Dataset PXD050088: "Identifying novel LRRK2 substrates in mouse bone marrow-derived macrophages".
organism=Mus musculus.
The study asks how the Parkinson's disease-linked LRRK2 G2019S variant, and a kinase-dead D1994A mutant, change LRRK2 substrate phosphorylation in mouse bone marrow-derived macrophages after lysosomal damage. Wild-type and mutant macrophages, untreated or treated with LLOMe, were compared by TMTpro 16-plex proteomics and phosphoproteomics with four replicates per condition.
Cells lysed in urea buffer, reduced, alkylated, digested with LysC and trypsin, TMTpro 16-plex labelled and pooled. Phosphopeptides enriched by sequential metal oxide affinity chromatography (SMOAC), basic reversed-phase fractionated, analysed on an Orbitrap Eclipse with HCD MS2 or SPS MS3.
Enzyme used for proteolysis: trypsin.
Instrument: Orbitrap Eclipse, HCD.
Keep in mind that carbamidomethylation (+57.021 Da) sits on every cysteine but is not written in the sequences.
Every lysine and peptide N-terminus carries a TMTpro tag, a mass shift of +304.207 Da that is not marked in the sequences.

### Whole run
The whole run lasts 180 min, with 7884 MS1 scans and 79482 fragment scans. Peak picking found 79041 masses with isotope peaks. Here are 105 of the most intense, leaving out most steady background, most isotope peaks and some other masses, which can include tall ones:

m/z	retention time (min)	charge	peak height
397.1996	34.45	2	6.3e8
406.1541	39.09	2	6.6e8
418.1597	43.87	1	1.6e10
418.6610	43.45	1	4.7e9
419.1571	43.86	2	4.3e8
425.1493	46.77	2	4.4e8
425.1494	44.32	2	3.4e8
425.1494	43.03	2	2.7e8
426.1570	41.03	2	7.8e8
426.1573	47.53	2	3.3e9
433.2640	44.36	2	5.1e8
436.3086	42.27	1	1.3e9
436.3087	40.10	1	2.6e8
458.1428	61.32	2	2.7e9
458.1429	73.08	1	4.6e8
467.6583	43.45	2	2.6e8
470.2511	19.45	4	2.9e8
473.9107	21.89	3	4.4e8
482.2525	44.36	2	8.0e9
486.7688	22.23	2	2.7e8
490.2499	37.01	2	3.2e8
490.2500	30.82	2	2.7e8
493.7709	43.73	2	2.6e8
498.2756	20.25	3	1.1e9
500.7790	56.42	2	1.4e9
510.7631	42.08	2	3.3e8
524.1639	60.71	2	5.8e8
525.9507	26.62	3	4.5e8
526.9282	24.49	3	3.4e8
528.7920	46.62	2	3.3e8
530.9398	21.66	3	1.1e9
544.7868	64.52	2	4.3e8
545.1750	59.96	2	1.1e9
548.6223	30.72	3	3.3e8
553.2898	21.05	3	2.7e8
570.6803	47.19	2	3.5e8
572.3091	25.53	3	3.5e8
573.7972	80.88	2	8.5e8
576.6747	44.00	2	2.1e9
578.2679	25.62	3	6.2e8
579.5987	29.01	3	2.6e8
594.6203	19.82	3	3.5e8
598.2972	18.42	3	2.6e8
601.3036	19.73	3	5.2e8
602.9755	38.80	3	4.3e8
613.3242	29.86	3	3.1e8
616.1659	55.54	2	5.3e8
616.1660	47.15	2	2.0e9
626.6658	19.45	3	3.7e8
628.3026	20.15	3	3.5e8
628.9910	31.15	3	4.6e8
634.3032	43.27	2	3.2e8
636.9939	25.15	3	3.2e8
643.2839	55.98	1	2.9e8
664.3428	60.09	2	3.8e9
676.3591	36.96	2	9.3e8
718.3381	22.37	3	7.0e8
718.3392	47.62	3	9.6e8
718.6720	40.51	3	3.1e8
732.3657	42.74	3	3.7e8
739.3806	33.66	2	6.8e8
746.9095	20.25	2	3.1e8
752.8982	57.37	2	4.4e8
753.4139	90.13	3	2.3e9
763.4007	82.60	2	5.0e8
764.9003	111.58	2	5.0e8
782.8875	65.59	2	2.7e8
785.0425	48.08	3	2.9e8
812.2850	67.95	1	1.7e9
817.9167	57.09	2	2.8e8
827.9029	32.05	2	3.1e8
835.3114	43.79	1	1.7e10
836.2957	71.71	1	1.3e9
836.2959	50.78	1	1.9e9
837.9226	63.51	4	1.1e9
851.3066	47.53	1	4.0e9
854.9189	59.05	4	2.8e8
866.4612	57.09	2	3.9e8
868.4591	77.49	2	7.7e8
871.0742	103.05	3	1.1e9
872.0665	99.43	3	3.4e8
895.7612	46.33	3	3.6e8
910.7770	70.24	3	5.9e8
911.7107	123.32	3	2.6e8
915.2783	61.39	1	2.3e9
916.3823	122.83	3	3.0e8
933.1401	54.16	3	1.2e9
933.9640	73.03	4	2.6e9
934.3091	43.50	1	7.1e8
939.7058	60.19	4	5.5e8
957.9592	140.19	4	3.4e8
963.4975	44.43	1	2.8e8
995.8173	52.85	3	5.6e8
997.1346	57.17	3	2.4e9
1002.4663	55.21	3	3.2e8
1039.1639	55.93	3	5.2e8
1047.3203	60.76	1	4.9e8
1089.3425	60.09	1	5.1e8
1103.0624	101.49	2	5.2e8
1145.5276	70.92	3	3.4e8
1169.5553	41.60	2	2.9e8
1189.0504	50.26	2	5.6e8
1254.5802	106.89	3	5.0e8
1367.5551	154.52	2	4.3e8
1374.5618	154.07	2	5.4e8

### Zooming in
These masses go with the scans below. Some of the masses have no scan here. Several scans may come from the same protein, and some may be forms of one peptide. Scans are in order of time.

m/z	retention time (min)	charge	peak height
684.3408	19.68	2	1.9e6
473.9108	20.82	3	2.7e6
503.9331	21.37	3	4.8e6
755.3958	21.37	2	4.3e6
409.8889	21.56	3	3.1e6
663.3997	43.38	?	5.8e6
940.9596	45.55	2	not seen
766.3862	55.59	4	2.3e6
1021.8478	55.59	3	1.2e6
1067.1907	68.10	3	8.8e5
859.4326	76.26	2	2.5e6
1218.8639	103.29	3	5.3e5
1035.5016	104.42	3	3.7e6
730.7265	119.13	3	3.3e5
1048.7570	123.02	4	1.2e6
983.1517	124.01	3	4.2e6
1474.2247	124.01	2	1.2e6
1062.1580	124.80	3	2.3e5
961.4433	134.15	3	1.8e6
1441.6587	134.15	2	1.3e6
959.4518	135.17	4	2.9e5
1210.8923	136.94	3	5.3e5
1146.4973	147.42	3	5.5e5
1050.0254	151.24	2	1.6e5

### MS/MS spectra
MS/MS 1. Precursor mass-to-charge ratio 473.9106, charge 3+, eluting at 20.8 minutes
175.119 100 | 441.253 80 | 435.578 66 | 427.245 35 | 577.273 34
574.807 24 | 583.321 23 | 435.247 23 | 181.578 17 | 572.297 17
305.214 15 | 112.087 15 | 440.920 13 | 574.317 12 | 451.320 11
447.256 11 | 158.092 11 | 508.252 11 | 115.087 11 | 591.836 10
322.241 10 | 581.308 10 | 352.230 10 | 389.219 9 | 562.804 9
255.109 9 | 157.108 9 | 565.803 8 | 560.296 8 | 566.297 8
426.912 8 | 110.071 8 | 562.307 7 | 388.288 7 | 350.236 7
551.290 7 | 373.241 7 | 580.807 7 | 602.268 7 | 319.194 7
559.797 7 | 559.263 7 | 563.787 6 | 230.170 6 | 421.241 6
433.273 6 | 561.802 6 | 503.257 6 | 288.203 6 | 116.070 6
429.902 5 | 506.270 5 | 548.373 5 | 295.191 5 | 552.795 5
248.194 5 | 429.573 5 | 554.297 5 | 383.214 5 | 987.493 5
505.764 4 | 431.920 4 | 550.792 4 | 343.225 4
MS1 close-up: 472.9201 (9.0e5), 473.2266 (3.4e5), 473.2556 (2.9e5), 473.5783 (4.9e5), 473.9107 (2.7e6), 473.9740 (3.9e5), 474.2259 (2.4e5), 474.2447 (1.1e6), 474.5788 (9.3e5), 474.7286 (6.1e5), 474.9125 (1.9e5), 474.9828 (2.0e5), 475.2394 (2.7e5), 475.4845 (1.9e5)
Best candidate: QRRS[Phospho]FADR, firm
From: Microtubule-associated protein 1 light chain 3 alpha (Map1lc3a, Q91VR7)
Identified fragments:
imm(R-NH3) 112.09
y1-H2O+ 157.11
y1-NH3+ 158.09
y1+ 175.12
b2++ 295.19
cleaved tag 305.21
b3++ 373.24
b1+ 433.27
prec-H3PO4+++ 441.25
y4+ 508.25
b7-H3PO4++ 574.32
y5-H3PO4+ 577.27

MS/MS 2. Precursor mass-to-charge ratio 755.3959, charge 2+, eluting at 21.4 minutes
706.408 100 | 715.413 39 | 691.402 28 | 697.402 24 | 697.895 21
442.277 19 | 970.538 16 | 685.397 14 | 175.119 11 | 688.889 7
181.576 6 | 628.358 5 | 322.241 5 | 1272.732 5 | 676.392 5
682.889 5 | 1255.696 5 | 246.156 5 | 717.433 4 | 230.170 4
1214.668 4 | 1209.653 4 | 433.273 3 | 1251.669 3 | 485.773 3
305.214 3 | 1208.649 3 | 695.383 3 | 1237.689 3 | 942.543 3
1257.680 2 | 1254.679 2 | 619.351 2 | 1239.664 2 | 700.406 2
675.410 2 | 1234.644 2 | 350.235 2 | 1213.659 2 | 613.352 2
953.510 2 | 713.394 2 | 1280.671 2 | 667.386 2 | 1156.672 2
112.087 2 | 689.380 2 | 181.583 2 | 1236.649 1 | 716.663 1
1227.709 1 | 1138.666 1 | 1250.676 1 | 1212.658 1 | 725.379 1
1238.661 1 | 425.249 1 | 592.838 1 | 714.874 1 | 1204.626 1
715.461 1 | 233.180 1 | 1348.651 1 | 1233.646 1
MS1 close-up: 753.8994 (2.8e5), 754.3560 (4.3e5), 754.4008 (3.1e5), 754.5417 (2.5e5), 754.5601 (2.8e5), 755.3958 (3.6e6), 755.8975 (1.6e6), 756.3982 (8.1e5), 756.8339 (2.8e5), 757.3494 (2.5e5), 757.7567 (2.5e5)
Best candidate: QQRPSS[Phospho]PVAR, good or QQRPS[Phospho]SPVAR, speculative
From: E3 ubiquitin-protein ligase RNF6 (Rnf6, Q9DBU5)
Identified fragments (top candidate):
imm(R-NH3) 112.09
y1+ 175.12
y2+ 246.16
cleaved tag 305.21
y4-NH3+ 425.25
b1+ 433.27
y4+ 442.28
b6-H3PO4++ 485.77
b9-H3PO4++ 619.35
y7-H3PO4+ 695.38
b3-NH3+ 700.41
prec-H3PO4++ 706.41
b3+ 717.43
b6-H3PO4+ 970.54
b9-H3PO4+ 1237.69

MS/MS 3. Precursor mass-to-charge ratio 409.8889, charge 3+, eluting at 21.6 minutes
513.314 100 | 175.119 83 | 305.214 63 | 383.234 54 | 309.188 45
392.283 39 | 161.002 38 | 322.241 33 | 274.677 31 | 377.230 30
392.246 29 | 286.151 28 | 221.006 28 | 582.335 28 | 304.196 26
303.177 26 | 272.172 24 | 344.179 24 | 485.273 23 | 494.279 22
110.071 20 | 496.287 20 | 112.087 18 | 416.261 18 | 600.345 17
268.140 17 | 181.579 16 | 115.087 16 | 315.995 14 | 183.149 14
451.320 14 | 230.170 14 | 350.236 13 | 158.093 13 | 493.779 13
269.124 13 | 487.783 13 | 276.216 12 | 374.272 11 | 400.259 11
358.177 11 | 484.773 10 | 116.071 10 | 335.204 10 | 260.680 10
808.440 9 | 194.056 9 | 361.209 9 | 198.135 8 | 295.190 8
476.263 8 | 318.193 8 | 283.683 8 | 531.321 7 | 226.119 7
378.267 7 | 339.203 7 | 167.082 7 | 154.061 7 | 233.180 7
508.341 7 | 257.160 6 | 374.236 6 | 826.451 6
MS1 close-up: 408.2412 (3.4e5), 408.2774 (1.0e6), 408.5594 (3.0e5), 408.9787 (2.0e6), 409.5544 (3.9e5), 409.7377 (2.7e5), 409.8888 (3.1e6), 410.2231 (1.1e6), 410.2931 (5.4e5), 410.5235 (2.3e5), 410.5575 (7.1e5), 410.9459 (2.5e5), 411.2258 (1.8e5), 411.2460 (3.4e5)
Best candidate: SRS[Phospho]PIQR, good or SRS[Phospho]PLQR, speculative
From: E3 ubiquitin-protein ligase RNF6 (Rnf6, Q9DBU5) (or a close relative)
Identified fragments (top candidate):
imm(R-NH3) 112.09
y1-NH3+ 158.09
y1+ 175.12
y4++ 257.16
b2++ 274.68
y2-NH3+ 286.15
y2+ 303.18
cleaved tag 305.21
b3-H3PO4++ 309.19
internal-PIQ 339.20
b3++ 358.18
prec-H3PO4+++ 377.23
b1+ 392.25
y3+ 416.26
y4-NH3+ 496.29
y4+ 513.31
b2-NH3+ 531.32
y5-H3PO4+ 582.34

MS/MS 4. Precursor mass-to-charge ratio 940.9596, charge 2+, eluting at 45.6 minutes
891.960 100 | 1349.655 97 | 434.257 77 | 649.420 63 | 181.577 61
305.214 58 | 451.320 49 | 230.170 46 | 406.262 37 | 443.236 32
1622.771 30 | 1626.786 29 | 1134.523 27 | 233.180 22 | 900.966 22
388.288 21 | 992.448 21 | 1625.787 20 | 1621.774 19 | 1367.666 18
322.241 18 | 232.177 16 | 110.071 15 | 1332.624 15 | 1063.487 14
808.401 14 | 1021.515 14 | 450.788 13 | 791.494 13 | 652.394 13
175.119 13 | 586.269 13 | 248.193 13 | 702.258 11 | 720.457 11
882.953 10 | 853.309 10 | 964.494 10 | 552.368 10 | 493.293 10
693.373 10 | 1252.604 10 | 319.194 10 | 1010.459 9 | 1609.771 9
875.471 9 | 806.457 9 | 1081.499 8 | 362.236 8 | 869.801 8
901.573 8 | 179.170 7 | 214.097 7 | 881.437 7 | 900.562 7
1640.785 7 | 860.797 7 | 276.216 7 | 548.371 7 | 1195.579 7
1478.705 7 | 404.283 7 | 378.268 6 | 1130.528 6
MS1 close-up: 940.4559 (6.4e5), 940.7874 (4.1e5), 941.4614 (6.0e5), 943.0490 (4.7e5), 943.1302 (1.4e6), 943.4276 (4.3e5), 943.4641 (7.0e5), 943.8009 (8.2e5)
Best candidate: TSAEDS[Phospho]DAAPTK, firm
From: Nucleolar GTP-binding protein 2 (Gnl2, Q99LH1)
Identified fragments:
cleaved tag 305.21
a1+ 378.27
b1+ 406.26
y1+ 451.32
b2+ 493.29
y2+ 552.37
y8-NH3++ 586.27
y3+ 649.42
b4+ 693.37
y4+ 720.46
y5+ 791.49
b5+ 808.40
b7-H3PO4+ 992.45
b8-H3PO4+ 1063.49
b9-H3PO4+ 1134.52
b11-H3PO4+ 1332.62

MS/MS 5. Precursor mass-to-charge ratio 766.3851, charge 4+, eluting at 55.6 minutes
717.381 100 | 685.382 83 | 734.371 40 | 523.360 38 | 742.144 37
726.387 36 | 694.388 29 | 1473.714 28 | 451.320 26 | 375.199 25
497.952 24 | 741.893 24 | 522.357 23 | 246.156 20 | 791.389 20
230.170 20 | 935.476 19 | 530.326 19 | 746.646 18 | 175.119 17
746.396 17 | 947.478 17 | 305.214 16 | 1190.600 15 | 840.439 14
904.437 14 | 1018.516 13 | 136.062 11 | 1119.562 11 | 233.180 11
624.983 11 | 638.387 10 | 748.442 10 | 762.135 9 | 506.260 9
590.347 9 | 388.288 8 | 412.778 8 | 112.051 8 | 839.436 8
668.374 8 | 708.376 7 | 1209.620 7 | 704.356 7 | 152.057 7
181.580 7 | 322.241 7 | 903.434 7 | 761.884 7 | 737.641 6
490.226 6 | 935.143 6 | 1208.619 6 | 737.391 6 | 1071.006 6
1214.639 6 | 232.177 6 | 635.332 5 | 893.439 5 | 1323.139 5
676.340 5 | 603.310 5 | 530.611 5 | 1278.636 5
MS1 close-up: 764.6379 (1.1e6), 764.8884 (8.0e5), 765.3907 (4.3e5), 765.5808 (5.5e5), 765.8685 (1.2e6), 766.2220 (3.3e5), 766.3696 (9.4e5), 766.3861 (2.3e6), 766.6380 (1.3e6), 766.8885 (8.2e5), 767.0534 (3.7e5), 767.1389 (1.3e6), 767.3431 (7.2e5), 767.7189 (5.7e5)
Best candidate: SKPEESRS[Phospho]PGEATAGVSTLDEAR, good or SKPEES[Phospho]RSPGEATAGVSTLDEAR, speculative
From: Lysine-specific demethylase 4B (Kdm4b, Q91VY5)
Identified fragments (top candidate):
y1+ 175.12
y2+ 246.16
cleaved tag 305.21
y3+ 375.20
b2++ 412.78
y4+ 490.23
b8+++ 530.61
b5++ 590.35
y5+ 603.31
b11+++ 624.98
y6+ 704.36
prec-H3PO4++++ 741.89
prec-H3PO4++++ isotope 742.14
prec-H2O++++ 761.88
prec-NH3++++ 762.14
y7+ 791.39
y18-H3PO4++ 893.44
y9+ 947.48
y10+ 1018.52
y21-H3PO4++ 1071.01
y11+ 1119.56
y12+ 1190.60
b19-NH3++ 1278.64
y15+ 1473.71

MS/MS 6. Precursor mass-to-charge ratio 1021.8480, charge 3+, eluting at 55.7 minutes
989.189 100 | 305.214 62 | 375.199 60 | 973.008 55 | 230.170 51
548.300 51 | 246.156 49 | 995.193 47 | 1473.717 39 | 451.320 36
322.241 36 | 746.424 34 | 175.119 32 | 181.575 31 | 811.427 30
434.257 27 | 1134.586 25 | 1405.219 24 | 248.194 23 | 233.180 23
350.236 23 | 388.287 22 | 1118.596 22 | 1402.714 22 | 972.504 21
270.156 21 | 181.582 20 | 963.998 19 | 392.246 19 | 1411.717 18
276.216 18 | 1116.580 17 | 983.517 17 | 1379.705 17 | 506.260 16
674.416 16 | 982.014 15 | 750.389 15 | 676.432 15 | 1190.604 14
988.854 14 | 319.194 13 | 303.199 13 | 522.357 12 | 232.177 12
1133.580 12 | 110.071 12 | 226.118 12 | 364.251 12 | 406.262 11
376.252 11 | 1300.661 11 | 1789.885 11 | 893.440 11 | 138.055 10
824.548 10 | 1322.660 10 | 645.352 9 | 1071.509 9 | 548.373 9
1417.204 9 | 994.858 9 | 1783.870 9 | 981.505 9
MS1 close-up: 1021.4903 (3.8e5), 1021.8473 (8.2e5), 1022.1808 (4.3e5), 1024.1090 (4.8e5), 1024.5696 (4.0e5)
Best candidate: SKPEESRS[Phospho]PGEATAGVSTLDEAR as its M+1 isotope, good
From: Lysine-specific demethylase 4B (Kdm4b, Q91VY5)
Identified fragments:
y1+ 175.12
y2+ 246.16
cleaved tag 305.21
a1+ 364.25
y3+ 375.20
b1+ 392.25
b8-H3PO4++ 746.42
b2+ 824.55
y18-H3PO4++ 893.44
prec-H3PO4+++ 988.85
prec-H3PO4+++ isotope 989.19
y12+ 1190.60
y15+ 1473.72

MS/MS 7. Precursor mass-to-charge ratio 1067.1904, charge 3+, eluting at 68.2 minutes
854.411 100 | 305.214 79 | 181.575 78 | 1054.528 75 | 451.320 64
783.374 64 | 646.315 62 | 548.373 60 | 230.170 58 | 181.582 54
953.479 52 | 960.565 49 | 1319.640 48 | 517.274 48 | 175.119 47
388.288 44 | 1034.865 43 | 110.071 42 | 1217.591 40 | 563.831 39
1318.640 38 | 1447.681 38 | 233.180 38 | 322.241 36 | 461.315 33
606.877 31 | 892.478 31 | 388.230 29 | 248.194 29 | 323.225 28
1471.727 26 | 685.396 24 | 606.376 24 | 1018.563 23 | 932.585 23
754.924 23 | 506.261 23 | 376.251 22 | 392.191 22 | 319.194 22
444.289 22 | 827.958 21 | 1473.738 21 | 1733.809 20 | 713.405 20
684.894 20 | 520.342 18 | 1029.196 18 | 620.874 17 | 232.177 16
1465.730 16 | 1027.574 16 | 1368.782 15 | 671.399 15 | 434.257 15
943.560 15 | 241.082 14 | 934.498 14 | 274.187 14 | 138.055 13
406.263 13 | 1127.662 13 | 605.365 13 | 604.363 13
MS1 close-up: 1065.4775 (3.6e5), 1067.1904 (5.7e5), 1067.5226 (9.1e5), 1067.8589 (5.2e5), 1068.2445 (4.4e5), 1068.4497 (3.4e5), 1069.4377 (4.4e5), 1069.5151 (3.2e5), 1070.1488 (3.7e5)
Best candidate: RPLTTSPS[Phospho]LEGTQETYTVAHEENVR, good
From: MAPK regulated corepressor interacting protein 2 (Mcrip2, Q9CQB2)
Identified fragments:
imm(H) 110.07
y1+ 175.12
y2+ 274.19
cleaved tag 305.21
y3+ 388.23
y6++ 392.19
b1+ 461.32
y4+ 517.27
b8-H3PO4++ 563.83
y5+ 646.32
b10-H3PO4++ 684.89
b10-H3PO4++ isotope 685.40
b11-H3PO4++ 713.41
y6+ 783.37
b13-H3PO4++ 827.96
y7+ 854.41
b14-H3PO4++ 892.48
b6-NH3+ 943.56
y8+ 953.48
y9+ 1054.53
y10+ 1217.59
y11+ 1318.64
y11+ isotope 1319.64
b10-H3PO4+ 1368.78
y12+ 1447.68
y15+ 1733.81

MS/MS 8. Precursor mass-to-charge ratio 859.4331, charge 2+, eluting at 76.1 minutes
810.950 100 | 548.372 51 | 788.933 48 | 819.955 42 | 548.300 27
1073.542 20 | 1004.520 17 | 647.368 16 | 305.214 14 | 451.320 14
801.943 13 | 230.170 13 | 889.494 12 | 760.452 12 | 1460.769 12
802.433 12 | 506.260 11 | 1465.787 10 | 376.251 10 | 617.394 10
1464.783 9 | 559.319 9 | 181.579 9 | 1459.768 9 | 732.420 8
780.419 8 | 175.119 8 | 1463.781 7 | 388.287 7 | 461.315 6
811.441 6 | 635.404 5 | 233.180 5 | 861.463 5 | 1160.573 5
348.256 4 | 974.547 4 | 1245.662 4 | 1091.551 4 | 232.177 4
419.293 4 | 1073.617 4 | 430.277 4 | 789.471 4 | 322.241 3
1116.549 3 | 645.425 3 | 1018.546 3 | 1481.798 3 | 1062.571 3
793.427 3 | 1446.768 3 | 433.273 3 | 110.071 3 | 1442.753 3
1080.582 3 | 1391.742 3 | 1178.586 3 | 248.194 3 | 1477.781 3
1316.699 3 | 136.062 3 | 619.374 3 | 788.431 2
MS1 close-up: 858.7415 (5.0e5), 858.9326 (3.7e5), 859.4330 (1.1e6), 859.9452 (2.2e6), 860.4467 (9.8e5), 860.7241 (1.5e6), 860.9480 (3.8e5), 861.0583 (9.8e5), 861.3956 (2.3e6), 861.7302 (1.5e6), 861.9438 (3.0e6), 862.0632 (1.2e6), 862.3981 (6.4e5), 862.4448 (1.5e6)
Best candidate: RPTS[Phospho]FADELAAR, tentative or RPT[Phospho]SFADELAAR, tentative
From: WASH complex subunit 2 (Washc2, Q6PGL7)
Identified fragments (top candidate):
y1+ 175.12
cleaved tag 305.21
y4+ 430.28
b1+ 461.32
y5+ 559.32

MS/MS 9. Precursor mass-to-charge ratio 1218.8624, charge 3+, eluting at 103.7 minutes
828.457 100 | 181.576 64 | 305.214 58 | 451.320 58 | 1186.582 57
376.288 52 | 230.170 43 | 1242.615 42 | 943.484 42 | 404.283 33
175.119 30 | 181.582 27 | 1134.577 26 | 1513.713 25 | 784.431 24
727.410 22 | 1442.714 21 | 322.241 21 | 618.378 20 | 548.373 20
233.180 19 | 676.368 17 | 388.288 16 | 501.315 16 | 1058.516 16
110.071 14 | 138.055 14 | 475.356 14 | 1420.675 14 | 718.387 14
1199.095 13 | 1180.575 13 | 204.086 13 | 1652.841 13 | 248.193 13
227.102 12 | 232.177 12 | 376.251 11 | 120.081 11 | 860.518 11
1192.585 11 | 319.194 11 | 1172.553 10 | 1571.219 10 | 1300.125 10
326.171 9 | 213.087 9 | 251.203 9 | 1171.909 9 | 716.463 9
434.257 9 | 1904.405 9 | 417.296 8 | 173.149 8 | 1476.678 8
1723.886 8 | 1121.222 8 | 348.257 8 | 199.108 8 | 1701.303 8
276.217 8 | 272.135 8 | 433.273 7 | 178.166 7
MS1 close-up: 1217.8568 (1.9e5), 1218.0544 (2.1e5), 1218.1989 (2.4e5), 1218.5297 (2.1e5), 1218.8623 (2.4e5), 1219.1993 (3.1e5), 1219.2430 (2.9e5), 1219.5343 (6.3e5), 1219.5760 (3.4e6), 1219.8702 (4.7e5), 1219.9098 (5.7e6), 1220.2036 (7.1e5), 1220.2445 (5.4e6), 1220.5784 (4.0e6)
Best candidate: unidentified

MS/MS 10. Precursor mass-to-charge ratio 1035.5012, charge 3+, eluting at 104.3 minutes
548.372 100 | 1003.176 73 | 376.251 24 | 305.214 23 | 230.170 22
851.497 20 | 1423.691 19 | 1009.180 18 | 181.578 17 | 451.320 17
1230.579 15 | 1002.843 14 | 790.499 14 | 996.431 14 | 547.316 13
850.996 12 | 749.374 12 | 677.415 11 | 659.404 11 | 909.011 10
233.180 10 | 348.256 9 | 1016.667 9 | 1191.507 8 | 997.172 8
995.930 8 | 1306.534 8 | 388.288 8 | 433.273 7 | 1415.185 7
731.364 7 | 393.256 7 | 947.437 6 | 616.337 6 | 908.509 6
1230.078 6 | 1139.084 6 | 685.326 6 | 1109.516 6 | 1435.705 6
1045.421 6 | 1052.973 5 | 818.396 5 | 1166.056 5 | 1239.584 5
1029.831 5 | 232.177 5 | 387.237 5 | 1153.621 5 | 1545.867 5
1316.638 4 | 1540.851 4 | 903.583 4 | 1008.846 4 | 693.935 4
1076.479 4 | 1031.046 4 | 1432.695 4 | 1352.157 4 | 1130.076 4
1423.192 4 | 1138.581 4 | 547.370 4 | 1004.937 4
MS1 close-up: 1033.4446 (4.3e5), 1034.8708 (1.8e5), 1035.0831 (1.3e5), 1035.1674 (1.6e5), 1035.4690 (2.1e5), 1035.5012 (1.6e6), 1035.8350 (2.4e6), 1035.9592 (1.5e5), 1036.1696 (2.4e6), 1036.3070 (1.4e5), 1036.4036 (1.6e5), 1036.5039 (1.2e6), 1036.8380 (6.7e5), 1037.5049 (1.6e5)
Best candidate: AGNSDS[Phospho]EEDDANERVDLILEPK, good or AGNS[Phospho]DSEEDDANERVDLILEPK, speculative
From: WASH complex subunit 2 (Washc2, Q6PGL7)
Identified fragments (top candidate):
cleaved tag 305.21
a1+ 348.26
b1+ 376.25
y4-NH3++ 387.24
b2+ 433.27
y1+ 451.32
b3+ 547.32
y2+ 548.37
b4-H2O+ 616.34
y3-H2O+ 659.40
y3+ 677.42
y9++ 693.94
b5-H2O+ 731.36
b5+ 749.37
y4+ 790.50
b6-H3PO4+ 818.40
y12++ 851.00
y12++ isotope 851.50
y5+ 903.58
y13++ 908.51
y13++ isotope 909.01
b7-H3PO4+ 947.44
b16-H3PO4++ 995.93
b16-H3PO4++ isotope 996.43
prec-H3PO4+++ 1002.84
y6+ 1016.67
prec-NH3+++ 1029.83
b7+ 1045.42
b8-H3PO4+ 1076.48
b9-H3PO4+ 1191.51
b20-H3PO4++ 1230.08
b20-H3PO4++ isotope 1230.58
b10-H3PO4+ 1306.53

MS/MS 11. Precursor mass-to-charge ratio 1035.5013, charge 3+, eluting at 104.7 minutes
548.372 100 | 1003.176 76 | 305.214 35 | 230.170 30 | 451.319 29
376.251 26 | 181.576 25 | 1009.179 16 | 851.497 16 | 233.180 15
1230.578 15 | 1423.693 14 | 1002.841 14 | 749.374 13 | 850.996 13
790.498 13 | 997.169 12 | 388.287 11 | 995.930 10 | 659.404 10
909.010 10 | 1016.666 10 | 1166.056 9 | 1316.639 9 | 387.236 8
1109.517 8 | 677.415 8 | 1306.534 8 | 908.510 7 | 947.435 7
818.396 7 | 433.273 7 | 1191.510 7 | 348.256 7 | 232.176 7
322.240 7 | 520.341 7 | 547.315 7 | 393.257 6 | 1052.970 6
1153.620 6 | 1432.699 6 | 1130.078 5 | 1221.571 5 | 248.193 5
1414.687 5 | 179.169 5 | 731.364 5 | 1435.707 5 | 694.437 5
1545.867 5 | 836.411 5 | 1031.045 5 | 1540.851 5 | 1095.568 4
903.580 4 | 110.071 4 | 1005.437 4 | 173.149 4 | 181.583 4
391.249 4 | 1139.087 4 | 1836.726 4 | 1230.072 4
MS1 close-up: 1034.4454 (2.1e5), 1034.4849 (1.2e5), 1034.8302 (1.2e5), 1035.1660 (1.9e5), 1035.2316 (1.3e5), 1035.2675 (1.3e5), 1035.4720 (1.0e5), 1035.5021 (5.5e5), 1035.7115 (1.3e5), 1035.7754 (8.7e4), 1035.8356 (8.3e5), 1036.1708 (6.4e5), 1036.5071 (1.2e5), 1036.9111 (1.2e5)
The same precursor as scan 10 and at about the same time. Shared peaks include that scan's y1+, y2+, y3+, y4+, y5+, y6+, y12++ and y13++.
Best candidate: AGNSDS[Phospho]EEDDANERVDLILEPK, good
From: WASH complex subunit 2 (Washc2, Q6PGL7)
Identified fragments:
cleaved tag 305.21
a1+ 348.26
b1+ 376.25
y4-NH3++ 387.24
b2+ 433.27
y1+ 451.32
b3+ 547.32
y2+ 548.37
y3-H2O+ 659.40
y3+ 677.42
b5-H2O+ 731.36
b5+ 749.37
y4+ 790.50
b6-H3PO4+ 818.40
y12++ 851.00
y12++ isotope 851.50
y5+ 903.58
y13++ 908.51
y13++ isotope 909.01
b7-H3PO4+ 947.44
b16-H3PO4++ 995.93
prec-H3PO4+++ 1002.84
y6+ 1016.67
b9-H3PO4+ 1191.51
b20-H3PO4++ 1230.07
b10-H3PO4+ 1306.53

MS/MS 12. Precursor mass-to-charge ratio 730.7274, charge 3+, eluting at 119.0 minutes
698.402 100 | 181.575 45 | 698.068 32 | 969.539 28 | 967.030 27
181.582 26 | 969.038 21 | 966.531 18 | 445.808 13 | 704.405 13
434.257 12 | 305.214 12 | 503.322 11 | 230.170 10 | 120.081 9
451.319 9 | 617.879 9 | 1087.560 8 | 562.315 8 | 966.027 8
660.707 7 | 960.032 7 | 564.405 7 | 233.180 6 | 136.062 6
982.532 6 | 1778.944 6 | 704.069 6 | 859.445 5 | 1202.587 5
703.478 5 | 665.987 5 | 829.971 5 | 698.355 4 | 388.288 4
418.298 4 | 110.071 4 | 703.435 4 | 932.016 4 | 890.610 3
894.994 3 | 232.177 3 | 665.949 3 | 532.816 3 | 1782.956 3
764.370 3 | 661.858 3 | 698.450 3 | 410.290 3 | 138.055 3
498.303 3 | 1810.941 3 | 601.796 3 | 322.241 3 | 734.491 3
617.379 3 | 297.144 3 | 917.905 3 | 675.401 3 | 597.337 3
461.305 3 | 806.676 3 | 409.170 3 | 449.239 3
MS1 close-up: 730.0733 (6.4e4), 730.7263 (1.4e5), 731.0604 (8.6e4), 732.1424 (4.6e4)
Best candidate: EQIS[Phospho]DIDDAVRKL, firm
From: Activated RNA polymerase II transcriptional coactivator p15 (Sub1, P11031)
Identified fragments:
cleaved tag 305.21
y4++ 410.29
b1+ 434.26
y5++ 445.81
y6++ 503.32
b2+ 562.32
y2+ 564.41
y8++ 617.38
b3+ 675.40
prec-H3PO4+++ 698.07
y3-NH3+ 703.48
y12-H3PO4++ 829.97
b5-H3PO4+ 859.45
y5+ 890.61
b7-H3PO4+ 1087.56
b8-H3PO4+ 1202.59

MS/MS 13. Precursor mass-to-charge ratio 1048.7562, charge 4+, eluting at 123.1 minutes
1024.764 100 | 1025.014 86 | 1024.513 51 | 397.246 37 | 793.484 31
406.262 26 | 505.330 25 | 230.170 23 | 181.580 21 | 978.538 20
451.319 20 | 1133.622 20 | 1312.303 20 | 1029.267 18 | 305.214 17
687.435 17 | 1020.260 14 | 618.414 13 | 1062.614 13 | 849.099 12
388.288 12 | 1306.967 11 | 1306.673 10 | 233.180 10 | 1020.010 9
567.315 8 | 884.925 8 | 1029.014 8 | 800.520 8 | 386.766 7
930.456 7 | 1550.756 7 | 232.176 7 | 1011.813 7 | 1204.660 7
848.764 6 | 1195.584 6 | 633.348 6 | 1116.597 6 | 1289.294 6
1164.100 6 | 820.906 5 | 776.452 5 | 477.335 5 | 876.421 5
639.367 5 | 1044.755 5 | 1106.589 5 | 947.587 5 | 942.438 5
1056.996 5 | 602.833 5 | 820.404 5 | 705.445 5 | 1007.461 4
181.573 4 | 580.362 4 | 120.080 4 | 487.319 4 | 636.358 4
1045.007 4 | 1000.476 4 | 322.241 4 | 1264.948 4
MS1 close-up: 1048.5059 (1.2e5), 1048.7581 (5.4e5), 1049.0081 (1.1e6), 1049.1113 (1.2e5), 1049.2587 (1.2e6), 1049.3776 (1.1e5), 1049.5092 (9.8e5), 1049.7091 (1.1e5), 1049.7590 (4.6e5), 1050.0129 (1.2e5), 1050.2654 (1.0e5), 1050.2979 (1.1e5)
Best candidate: TVLS[Phospho]LFDEDEDKVEDESSTCAPQDGREK, firm
From: WASH complex subunit 2 (Washc2, Q6PGL7)
Identified fragments:
imm(F) 120.08
cleaved tag 305.21
y4++ 397.25
b1+ 406.26
y1+ 451.32
a2+ 477.34
b2-H2O+ 487.32
b2+ 505.33
y7++ 567.32
y2+ 580.36
y8++ 602.83
b3+ 618.41
b4-H3PO4+ 687.44
y4-NH3+ 776.45
y4+ 793.48
b5-H3PO4+ 800.52
y12++ 820.40
y12++ isotope 820.91
y17+++ 848.76
y17+++ isotope 849.10
y13++ 884.93
y14++ 942.44
b6-H3PO4+ 947.59
b7-H3PO4+ 1062.61
y7-NH3+ 1116.60
y7+ 1133.62
y8+ 1204.66
b9-H3PO4+ 1306.67
b11-H3PO4+ 1550.76

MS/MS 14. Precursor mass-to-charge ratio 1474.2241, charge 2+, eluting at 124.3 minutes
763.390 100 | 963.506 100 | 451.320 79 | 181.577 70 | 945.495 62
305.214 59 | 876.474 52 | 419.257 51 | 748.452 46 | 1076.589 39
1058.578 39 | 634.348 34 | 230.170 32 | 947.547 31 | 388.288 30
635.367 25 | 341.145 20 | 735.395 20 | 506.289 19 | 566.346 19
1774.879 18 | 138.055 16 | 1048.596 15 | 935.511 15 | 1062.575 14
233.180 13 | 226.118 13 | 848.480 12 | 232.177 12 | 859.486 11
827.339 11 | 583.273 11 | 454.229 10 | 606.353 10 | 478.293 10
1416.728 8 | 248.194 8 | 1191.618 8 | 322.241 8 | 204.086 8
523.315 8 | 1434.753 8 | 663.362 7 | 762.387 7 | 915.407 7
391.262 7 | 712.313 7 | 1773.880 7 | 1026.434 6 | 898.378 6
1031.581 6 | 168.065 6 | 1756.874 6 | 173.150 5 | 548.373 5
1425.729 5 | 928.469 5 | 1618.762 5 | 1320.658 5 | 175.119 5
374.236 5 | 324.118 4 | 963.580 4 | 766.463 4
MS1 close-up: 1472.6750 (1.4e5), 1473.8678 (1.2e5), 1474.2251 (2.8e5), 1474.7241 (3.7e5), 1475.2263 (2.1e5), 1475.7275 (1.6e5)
Best candidate: NSQELSLPQDLEEDAQLS[Phospho]DK, firm
From: Caspase recruitment domain-containing protein 9 (Card9, A2AIV8)
Identified fragments:
internal-PQ 226.12
cleaved tag 305.21
internal-PQD 341.15
a1+ 391.26
b1+ 419.26
y1+ 451.32
internal-LPQD 454.23
a2+ 478.29
b2+ 506.29
y2+ 566.35
internal-PQDLE 583.27
a3+ 606.35
b3+ 634.35
y3-H3PO4+ 635.37
internal-PQDLEE 712.31
a4+ 735.40
y4-H3PO4+ 748.45
b4+ 763.39
a5+ 848.48
b5+ 876.47
a6+ 935.51
b6-H2O+ 945.50
y6-H3PO4+ 947.55
b6+ 963.51
a7+ 1048.60
b7-H2O+ 1058.58
y7-H3PO4+ 1062.58
b7+ 1076.59
y8-H3PO4+ 1191.62
y9-H3PO4+ 1320.66
b10+ 1416.73
y13-H3PO4+ 1773.88

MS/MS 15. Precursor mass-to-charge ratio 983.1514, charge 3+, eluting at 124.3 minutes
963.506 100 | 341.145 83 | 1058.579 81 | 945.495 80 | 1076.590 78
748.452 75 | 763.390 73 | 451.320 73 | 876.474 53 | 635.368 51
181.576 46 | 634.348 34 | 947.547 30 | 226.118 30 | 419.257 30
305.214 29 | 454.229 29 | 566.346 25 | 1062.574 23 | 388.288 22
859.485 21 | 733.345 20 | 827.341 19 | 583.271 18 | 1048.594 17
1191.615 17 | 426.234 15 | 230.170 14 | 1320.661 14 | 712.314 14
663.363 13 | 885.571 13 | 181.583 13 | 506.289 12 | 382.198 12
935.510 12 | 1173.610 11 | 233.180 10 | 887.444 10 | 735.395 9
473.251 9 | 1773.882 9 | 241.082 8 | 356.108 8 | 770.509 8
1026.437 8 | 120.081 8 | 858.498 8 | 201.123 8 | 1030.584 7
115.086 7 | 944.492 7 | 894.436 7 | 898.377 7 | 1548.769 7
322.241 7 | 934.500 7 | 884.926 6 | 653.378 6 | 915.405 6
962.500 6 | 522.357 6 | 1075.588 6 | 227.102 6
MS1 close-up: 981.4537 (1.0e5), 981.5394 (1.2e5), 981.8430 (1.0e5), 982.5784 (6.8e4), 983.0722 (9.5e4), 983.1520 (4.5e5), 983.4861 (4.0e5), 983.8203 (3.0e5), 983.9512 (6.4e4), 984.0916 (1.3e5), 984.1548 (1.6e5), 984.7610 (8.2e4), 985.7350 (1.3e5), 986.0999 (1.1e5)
Same neutral mass as scan 14, at another charge and at about the same time. The peaks in common include scan 14's b2+, b3+, b4+, b5+, b6+, b7+, y1+ and y2+.
Best candidate: NSQELSLPQDLEEDAQLS[Phospho]DK, firm
From: Caspase recruitment domain-containing protein 9 (Card9, A2AIV8)
Identified fragments:
internal-LS 201.12
internal-PQ 226.12
cleaved tag 305.21
internal-PQD 341.15
b1+ 419.26
internal-SLPQ 426.23
y1+ 451.32
internal-LPQD 454.23
b2+ 506.29
y2+ 566.35
internal-PQDLE 583.27
b3+ 634.35
y3-H3PO4+ 635.37
internal-PQDLEE 712.31
y3+ 733.35
a4+ 735.40
y4-H3PO4+ 748.45
b4+ 763.39
b5+ 876.47
y13-H3PO4++ 887.44
a6+ 935.51
b6-H2O+ 945.50
y6-H3PO4+ 947.55
b6+ 963.51
a7+ 1048.59
b7-H2O+ 1058.58
y7-H3PO4+ 1062.57
b7+ 1076.59
y8-H3PO4+ 1191.62
y9-H3PO4+ 1320.66
y11-H3PO4+ 1548.77
y13-H3PO4+ 1773.88

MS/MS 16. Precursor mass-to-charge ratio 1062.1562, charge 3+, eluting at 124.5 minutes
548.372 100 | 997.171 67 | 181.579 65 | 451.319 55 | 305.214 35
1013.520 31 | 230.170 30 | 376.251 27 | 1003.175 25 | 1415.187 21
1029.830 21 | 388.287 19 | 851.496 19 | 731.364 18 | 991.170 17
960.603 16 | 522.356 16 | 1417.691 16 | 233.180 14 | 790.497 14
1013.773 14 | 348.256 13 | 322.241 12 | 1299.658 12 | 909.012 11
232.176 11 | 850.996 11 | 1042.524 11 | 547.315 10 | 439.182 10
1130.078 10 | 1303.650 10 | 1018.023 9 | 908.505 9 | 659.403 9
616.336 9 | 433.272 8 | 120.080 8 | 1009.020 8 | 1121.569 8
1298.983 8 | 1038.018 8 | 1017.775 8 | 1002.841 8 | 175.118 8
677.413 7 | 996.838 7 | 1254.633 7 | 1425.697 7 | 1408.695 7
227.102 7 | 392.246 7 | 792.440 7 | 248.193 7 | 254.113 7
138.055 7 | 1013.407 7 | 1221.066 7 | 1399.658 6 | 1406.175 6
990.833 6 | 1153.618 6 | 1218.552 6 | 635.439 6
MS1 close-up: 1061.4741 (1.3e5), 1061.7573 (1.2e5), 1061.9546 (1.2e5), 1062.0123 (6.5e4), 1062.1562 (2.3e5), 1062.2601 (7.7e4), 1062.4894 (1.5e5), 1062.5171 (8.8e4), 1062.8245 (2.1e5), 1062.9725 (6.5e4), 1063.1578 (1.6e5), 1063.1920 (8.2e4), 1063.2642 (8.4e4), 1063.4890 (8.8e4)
Against scan 11, the neutral mass is about 79.96 Da heavier. The peaks in common include scan 11's b2+, b3+, y1+, y2+, y3+, y4+, y12++ and y13++.
Best candidate: AGNS[Phospho]DS[Phospho]EEDDANERVDLILEPK, firm
From: WASH complex subunit 2 (Washc2, Q6PGL7)
Identified fragments:
cleaved tag 305.21
a1+ 348.26
b1+ 376.25
b2+ 433.27
y1+ 451.32
b3+ 547.32
y2+ 548.37
b4-H3PO4+ 616.34
y3-H2O+ 659.40
y3+ 677.41
b5-H3PO4+ 731.36
y4+ 790.50
y12++ 851.00
y12++ isotope 851.50
y13++ 908.51
y13++ isotope 909.01

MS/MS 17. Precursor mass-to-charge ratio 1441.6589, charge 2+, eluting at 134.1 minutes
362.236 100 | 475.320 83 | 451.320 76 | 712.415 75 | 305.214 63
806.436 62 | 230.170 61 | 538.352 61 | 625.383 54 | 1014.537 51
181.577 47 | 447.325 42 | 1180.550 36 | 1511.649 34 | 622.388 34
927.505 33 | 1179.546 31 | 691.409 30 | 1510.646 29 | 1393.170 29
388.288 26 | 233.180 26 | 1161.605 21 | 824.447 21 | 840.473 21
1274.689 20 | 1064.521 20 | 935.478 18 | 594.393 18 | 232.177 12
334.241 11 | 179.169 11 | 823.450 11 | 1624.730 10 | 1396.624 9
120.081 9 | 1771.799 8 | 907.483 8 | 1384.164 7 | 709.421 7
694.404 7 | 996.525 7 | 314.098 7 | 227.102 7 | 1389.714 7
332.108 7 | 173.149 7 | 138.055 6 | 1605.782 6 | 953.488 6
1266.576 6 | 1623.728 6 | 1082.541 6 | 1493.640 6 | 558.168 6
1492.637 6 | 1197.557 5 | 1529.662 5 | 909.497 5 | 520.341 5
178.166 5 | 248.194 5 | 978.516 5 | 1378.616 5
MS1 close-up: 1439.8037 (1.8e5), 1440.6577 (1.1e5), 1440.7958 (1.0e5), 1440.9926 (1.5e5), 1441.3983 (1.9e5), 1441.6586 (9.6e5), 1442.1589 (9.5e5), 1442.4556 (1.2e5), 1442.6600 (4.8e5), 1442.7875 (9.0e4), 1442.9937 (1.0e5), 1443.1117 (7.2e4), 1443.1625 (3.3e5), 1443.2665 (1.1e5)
Best candidate: GLFSDEEDS[Phospho]EDLFSSQSSSK, good
From: WASH complex subunit 2 (Washc2, Q6PGL7)
Identified fragments:
imm(F) 120.08
cleaved tag 305.21
internal-SDE-H2O 314.10
internal-SDE 332.11
a1+ 334.24
b1+ 362.24
a2+ 447.33
y1+ 451.32
b2+ 475.32
y2-H2O+ 520.34
y2+ 538.35
a3+ 594.39
b3+ 622.39
y3+ 625.38
b4-H2O+ 691.41
y4-H2O+ 694.40
b4+ 709.42
y4+ 712.42
b5-H2O+ 806.44
y5-NH3+ 823.45
b5+ 824.45
y5+ 840.47
y6-H2O+ 909.50
y6+ 927.51
b6-H2O+ 935.48
b6+ 953.49
y7-H2O+ 996.53
y7+ 1014.54
b7-H2O+ 1064.52
b7+ 1082.54
y8+ 1161.61
b8-H2O+ 1179.55
b8-H2O+ isotope 1180.55
b8+ 1197.56
b9-H3PO4+ 1266.58
y9+ 1274.69
y10+ 1389.71
b11-H3PO4+ 1510.65
b11-H3PO4+ isotope 1511.65
b12-H3PO4+ 1623.73
b12-H3PO4+ isotope 1624.73

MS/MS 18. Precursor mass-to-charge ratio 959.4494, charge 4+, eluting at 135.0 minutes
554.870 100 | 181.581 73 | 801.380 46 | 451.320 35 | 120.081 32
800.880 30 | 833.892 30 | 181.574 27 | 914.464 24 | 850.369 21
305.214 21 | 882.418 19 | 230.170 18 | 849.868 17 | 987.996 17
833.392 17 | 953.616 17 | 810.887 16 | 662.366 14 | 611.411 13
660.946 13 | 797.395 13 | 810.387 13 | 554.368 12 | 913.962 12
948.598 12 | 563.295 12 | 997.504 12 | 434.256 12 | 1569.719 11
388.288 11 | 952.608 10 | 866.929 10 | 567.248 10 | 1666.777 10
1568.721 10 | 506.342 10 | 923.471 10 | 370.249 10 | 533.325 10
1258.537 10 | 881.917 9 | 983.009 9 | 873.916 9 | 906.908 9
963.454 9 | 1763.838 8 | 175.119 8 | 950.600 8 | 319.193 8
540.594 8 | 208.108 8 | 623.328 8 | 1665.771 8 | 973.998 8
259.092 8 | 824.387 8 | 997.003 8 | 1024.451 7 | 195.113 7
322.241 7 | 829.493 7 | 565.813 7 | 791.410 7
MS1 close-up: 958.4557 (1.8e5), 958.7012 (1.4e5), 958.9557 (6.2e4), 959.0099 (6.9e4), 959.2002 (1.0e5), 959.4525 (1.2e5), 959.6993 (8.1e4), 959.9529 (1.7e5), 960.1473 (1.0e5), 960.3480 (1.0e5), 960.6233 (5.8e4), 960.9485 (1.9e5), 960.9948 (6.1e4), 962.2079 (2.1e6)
Best candidate: ERRT[Phospho]PADDEEDILFPPPTLTDEDFSPFGSR as its M+1 isotope, good
From: WASH complex subunit 2 (Washc2, Q6PGL7)
Identified fragments:
imm(F) 120.08
y1+ 175.12
cleaved tag 305.21
b1+ 434.26
y5+ 563.30
y7+ 797.40
b11-H3PO4++ 800.88
b11-H3PO4++ isotope 801.38
y15-H2O++ 824.39
b4-H3PO4+ 829.49
y15++ 833.39
y15++ isotope 833.89
b11++ 849.87
b11++ isotope 850.37
y16++ 881.92
y16++ isotope 882.42
b13-H3PO4++ 913.96
b13-H3PO4++ isotope 914.46
y14+ 1568.72
y14+ isotope 1569.72
y15+ 1665.77
y15+ isotope 1666.78

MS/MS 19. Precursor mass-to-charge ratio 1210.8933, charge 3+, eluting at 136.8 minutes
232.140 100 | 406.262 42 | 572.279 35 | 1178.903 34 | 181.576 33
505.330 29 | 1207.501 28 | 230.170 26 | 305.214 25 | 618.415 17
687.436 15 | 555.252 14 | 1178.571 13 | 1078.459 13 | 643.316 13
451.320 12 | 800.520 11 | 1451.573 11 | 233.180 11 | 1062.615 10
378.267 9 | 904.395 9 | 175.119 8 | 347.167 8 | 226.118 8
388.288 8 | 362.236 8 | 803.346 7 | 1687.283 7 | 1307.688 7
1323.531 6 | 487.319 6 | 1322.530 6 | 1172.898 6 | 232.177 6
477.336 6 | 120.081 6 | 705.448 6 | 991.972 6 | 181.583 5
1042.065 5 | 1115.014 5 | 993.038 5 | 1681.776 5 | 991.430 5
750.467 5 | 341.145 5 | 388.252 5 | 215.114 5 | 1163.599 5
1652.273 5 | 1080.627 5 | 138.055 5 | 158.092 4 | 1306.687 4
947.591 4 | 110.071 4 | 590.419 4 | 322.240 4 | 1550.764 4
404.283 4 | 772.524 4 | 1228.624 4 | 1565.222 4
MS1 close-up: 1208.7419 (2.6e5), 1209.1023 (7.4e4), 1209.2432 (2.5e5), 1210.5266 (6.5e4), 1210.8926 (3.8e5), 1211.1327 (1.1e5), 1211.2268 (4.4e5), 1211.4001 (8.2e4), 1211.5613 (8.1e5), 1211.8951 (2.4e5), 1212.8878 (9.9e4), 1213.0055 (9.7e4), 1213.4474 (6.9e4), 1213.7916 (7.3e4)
Relative to scan 13, this peptide measures about 561.34 Da lighter. Shared peaks include scan 13's b1+, b2+ and b3+. Moved by the same mass: that scan's y4+ to 232.14 (y2+ here), y7+ to 572.28 (y5+ here), y8+ to 643.32 (y6+ here).
Best candidate: TVLS[Phospho]LFDEDEDKVEDESSTCAPQDGR, firm
From: WASH complex subunit 2 (Washc2, Q6PGL7)
Identified fragments:
imm(F) 120.08
y1-NH3+ 158.09
y1+ 175.12
y2-NH3+ 215.11
internal-PQ 226.12
y2+ 232.14
cleaved tag 305.21
internal-PQD 341.15
y3+ 347.17
a1+ 378.27
b1+ 406.26
a2+ 477.34
b2-H2O+ 487.32
b2+ 505.33
y5-NH3+ 555.25
y5+ 572.28
a3+ 590.42
b3+ 618.42
y6+ 643.32
b4-H3PO4+ 687.44
b5-H3PO4+ 800.52
y7+ 803.35
y8+ 904.40
b6-H3PO4+ 947.59
y9+ 991.43
y15++ 991.97
b7-H3PO4+ 1062.62
y10+ 1078.46
b15-H3PO4++ 1163.60
y11+ 1207.50
b9-H3PO4+ 1306.69
b9-H3PO4+ isotope 1307.69
y12+ 1322.53
y12+ isotope 1323.53
y13+ 1451.57
b11-H3PO4+ 1550.76

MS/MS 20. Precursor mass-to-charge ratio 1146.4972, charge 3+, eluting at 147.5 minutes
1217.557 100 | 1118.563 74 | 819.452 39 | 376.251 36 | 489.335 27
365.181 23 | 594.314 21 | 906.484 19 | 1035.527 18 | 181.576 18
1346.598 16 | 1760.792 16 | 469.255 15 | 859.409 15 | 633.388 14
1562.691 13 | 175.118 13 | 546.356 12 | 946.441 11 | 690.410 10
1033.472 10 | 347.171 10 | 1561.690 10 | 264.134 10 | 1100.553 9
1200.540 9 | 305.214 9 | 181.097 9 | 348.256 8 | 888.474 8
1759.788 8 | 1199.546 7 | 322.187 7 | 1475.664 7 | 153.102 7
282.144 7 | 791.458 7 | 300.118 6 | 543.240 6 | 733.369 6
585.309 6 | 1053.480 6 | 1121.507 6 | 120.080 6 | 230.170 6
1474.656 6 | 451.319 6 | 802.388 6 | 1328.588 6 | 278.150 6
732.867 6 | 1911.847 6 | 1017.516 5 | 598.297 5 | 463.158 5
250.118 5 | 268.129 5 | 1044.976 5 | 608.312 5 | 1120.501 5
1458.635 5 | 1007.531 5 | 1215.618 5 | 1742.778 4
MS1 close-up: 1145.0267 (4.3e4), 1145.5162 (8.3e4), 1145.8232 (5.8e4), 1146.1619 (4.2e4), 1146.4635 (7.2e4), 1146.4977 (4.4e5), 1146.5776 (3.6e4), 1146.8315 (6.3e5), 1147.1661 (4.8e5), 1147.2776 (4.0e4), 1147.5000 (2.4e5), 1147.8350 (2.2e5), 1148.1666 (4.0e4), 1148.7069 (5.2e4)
Best candidate: AIGSGESET[Phospho]PPST[Phospho]PTSQEPSSSGGFEFFR, tentative or AIGSGESET[Phospho]PPS[Phospho]TPTSQEPSSSGGFEFFR, speculative
From: Guanine nucleotide exchange factor subunit RIC1 (Ric1, Q69ZJ7)
Identified fragments (top candidate):
imm(F) 120.08
y1+ 175.12
internal-PPS-H2O 264.13
internal-PPS 282.14
cleaved tag 305.21
y2+ 322.19
a1+ 348.26
b1+ 376.25
internal-T[Phospho]PPS 463.16
y3+ 469.26
b2+ 489.34
internal-PTSQE 543.24
b3+ 546.36
y4+ 598.30
b4+ 633.39
b5+ 690.41
a6+ 791.46
y6+ 802.39
b6+ 819.45
y7+ 859.41
b7-H2O+ 888.47
b7+ 906.48
y8+ 946.44
a8+ 1007.53
b8-H2O+ 1017.52
y9+ 1033.47
b8+ 1035.53
b9-H3PO4+ 1118.56
y10+ 1120.50
y10+ isotope 1121.51
y11-H2O+ 1199.55
y11-NH3+ 1200.54
b10-H3PO4+ 1215.62
y11+ 1217.56
y12-H2O+ 1328.59
y12+ 1346.60
y13+ 1474.66
y13+ isotope 1475.66
y14+ 1561.69
y14+ isotope 1562.69
y16-NH3+ 1742.78
y16+ 1759.79

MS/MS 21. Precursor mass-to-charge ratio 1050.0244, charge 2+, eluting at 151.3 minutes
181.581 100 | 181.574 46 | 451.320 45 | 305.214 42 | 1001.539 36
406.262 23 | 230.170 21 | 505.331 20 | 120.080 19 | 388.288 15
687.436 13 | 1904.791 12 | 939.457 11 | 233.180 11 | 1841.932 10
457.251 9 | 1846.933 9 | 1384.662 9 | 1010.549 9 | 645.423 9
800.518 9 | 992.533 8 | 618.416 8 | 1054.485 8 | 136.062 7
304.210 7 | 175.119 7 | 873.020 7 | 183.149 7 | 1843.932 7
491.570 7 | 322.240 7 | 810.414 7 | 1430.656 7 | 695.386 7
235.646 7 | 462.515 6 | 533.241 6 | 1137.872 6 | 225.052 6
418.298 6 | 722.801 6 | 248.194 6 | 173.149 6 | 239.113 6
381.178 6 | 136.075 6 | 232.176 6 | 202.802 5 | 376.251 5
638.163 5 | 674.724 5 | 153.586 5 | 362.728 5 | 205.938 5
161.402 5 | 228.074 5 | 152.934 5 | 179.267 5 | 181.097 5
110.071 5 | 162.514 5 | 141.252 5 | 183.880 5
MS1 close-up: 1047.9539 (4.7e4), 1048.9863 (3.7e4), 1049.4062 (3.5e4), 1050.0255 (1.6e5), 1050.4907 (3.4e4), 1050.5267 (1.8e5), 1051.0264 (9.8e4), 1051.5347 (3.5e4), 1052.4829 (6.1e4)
Relative to scan 19, this peptide measures about 1531.62 Da lighter. Shared peaks include that scan's b1+, b2+ and b3+.
Best candidate: TVLS[Phospho]LFDEDEDK, firm
From: WASH complex subunit 2 (Washc2, Q6PGL7)
Identified fragments:
imm(F) 120.08
cleaved tag 305.21
b1+ 406.26
y1+ 451.32
b2+ 505.33
b3+ 618.42
b4-H3PO4+ 687.44
y3+ 695.39
b5-H3PO4+ 800.52
y4+ 810.41
y5+ 939.46
y6+ 1054.49

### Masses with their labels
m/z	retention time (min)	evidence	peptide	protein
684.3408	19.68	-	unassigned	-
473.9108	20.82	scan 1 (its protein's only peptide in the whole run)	QRRS[Phospho]FADR	Map1lc3a (rests on one peptide)
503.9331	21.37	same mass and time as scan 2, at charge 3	QQRPSS[Phospho]PVAR (site uncertain)	Rnf6
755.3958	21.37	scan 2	QQRPSS[Phospho]PVAR (site uncertain)	Rnf6
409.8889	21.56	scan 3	SRS[Phospho]PIQR	Rnf6 (or a close relative)
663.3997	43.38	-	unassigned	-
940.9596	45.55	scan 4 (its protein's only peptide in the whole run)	TSAEDS[Phospho]DAAPTK	Gnl2 (rests on one peptide)
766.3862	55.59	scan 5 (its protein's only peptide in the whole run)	SKPEESRS[Phospho]PGEATAGVSTLDEAR (site uncertain)	Kdm4b (rests on one peptide)
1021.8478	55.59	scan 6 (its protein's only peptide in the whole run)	SKPEESRS[Phospho]PGEATAGVSTLDEAR as its M+1 isotope	Kdm4b (rests on one peptide)
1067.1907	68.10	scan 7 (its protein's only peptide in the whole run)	RPLTTSPS[Phospho]LEGTQETYTVAHEENVR	Mcrip2 (rests on one peptide)
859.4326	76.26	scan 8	RPTS[Phospho]FADELAAR (site uncertain)	Washc2
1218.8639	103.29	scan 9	unassigned	-
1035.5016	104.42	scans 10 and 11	AGNSDS[Phospho]EEDDANERVDLILEPK	Washc2
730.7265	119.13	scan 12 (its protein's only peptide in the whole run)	EQIS[Phospho]DIDDAVRKL	Sub1 (rests on one peptide)
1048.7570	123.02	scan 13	TVLS[Phospho]LFDEDEDKVEDESSTCAPQDGREK	Washc2
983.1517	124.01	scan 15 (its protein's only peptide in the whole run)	NSQELSLPQDLEEDAQLS[Phospho]DK	Card9 (rests on one peptide)
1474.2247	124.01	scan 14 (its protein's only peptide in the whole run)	NSQELSLPQDLEEDAQLS[Phospho]DK	Card9 (rests on one peptide)
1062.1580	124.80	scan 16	AGNS[Phospho]DS[Phospho]EEDDANERVDLILEPK	Washc2
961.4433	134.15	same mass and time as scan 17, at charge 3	GLFSDEEDS[Phospho]EDLFSSQSSSK	Washc2
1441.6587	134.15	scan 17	GLFSDEEDS[Phospho]EDLFSSQSSSK	Washc2
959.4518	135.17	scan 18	ERRT[Phospho]PADDEEDILFPPPTLTDEDFSPFGSR as its M+1 isotope	Washc2
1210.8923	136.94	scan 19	TVLS[Phospho]LFDEDEDKVEDESSTCAPQDGR	Washc2
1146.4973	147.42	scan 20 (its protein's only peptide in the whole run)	AIGSGESET[Phospho]PPST[Phospho]PTSQEPSSSGGFEFFR (site uncertain)	Ric1 (rests on one peptide)
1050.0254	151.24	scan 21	TVLS[Phospho]LFDEDEDK	Washc2

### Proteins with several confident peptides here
- Scans 2 and 3: 2 peptides of E3 ubiquitin-protein ligase RNF6 (Rnf6, Q9DBU5). These scans cover residues 178-187 and 299-305 of its 667 residues. 1 of the peptides could also come from a close relative.
- Scans 8, 10, 11, 13, 16, 17, 18, 19 and 21: 7 peptides of WASH complex subunit 2 (Washc2, Q6PGL7). These scans cover residues 154-175, 281-292, 319-348, 530-549 and 795-822 of its 1334 residues.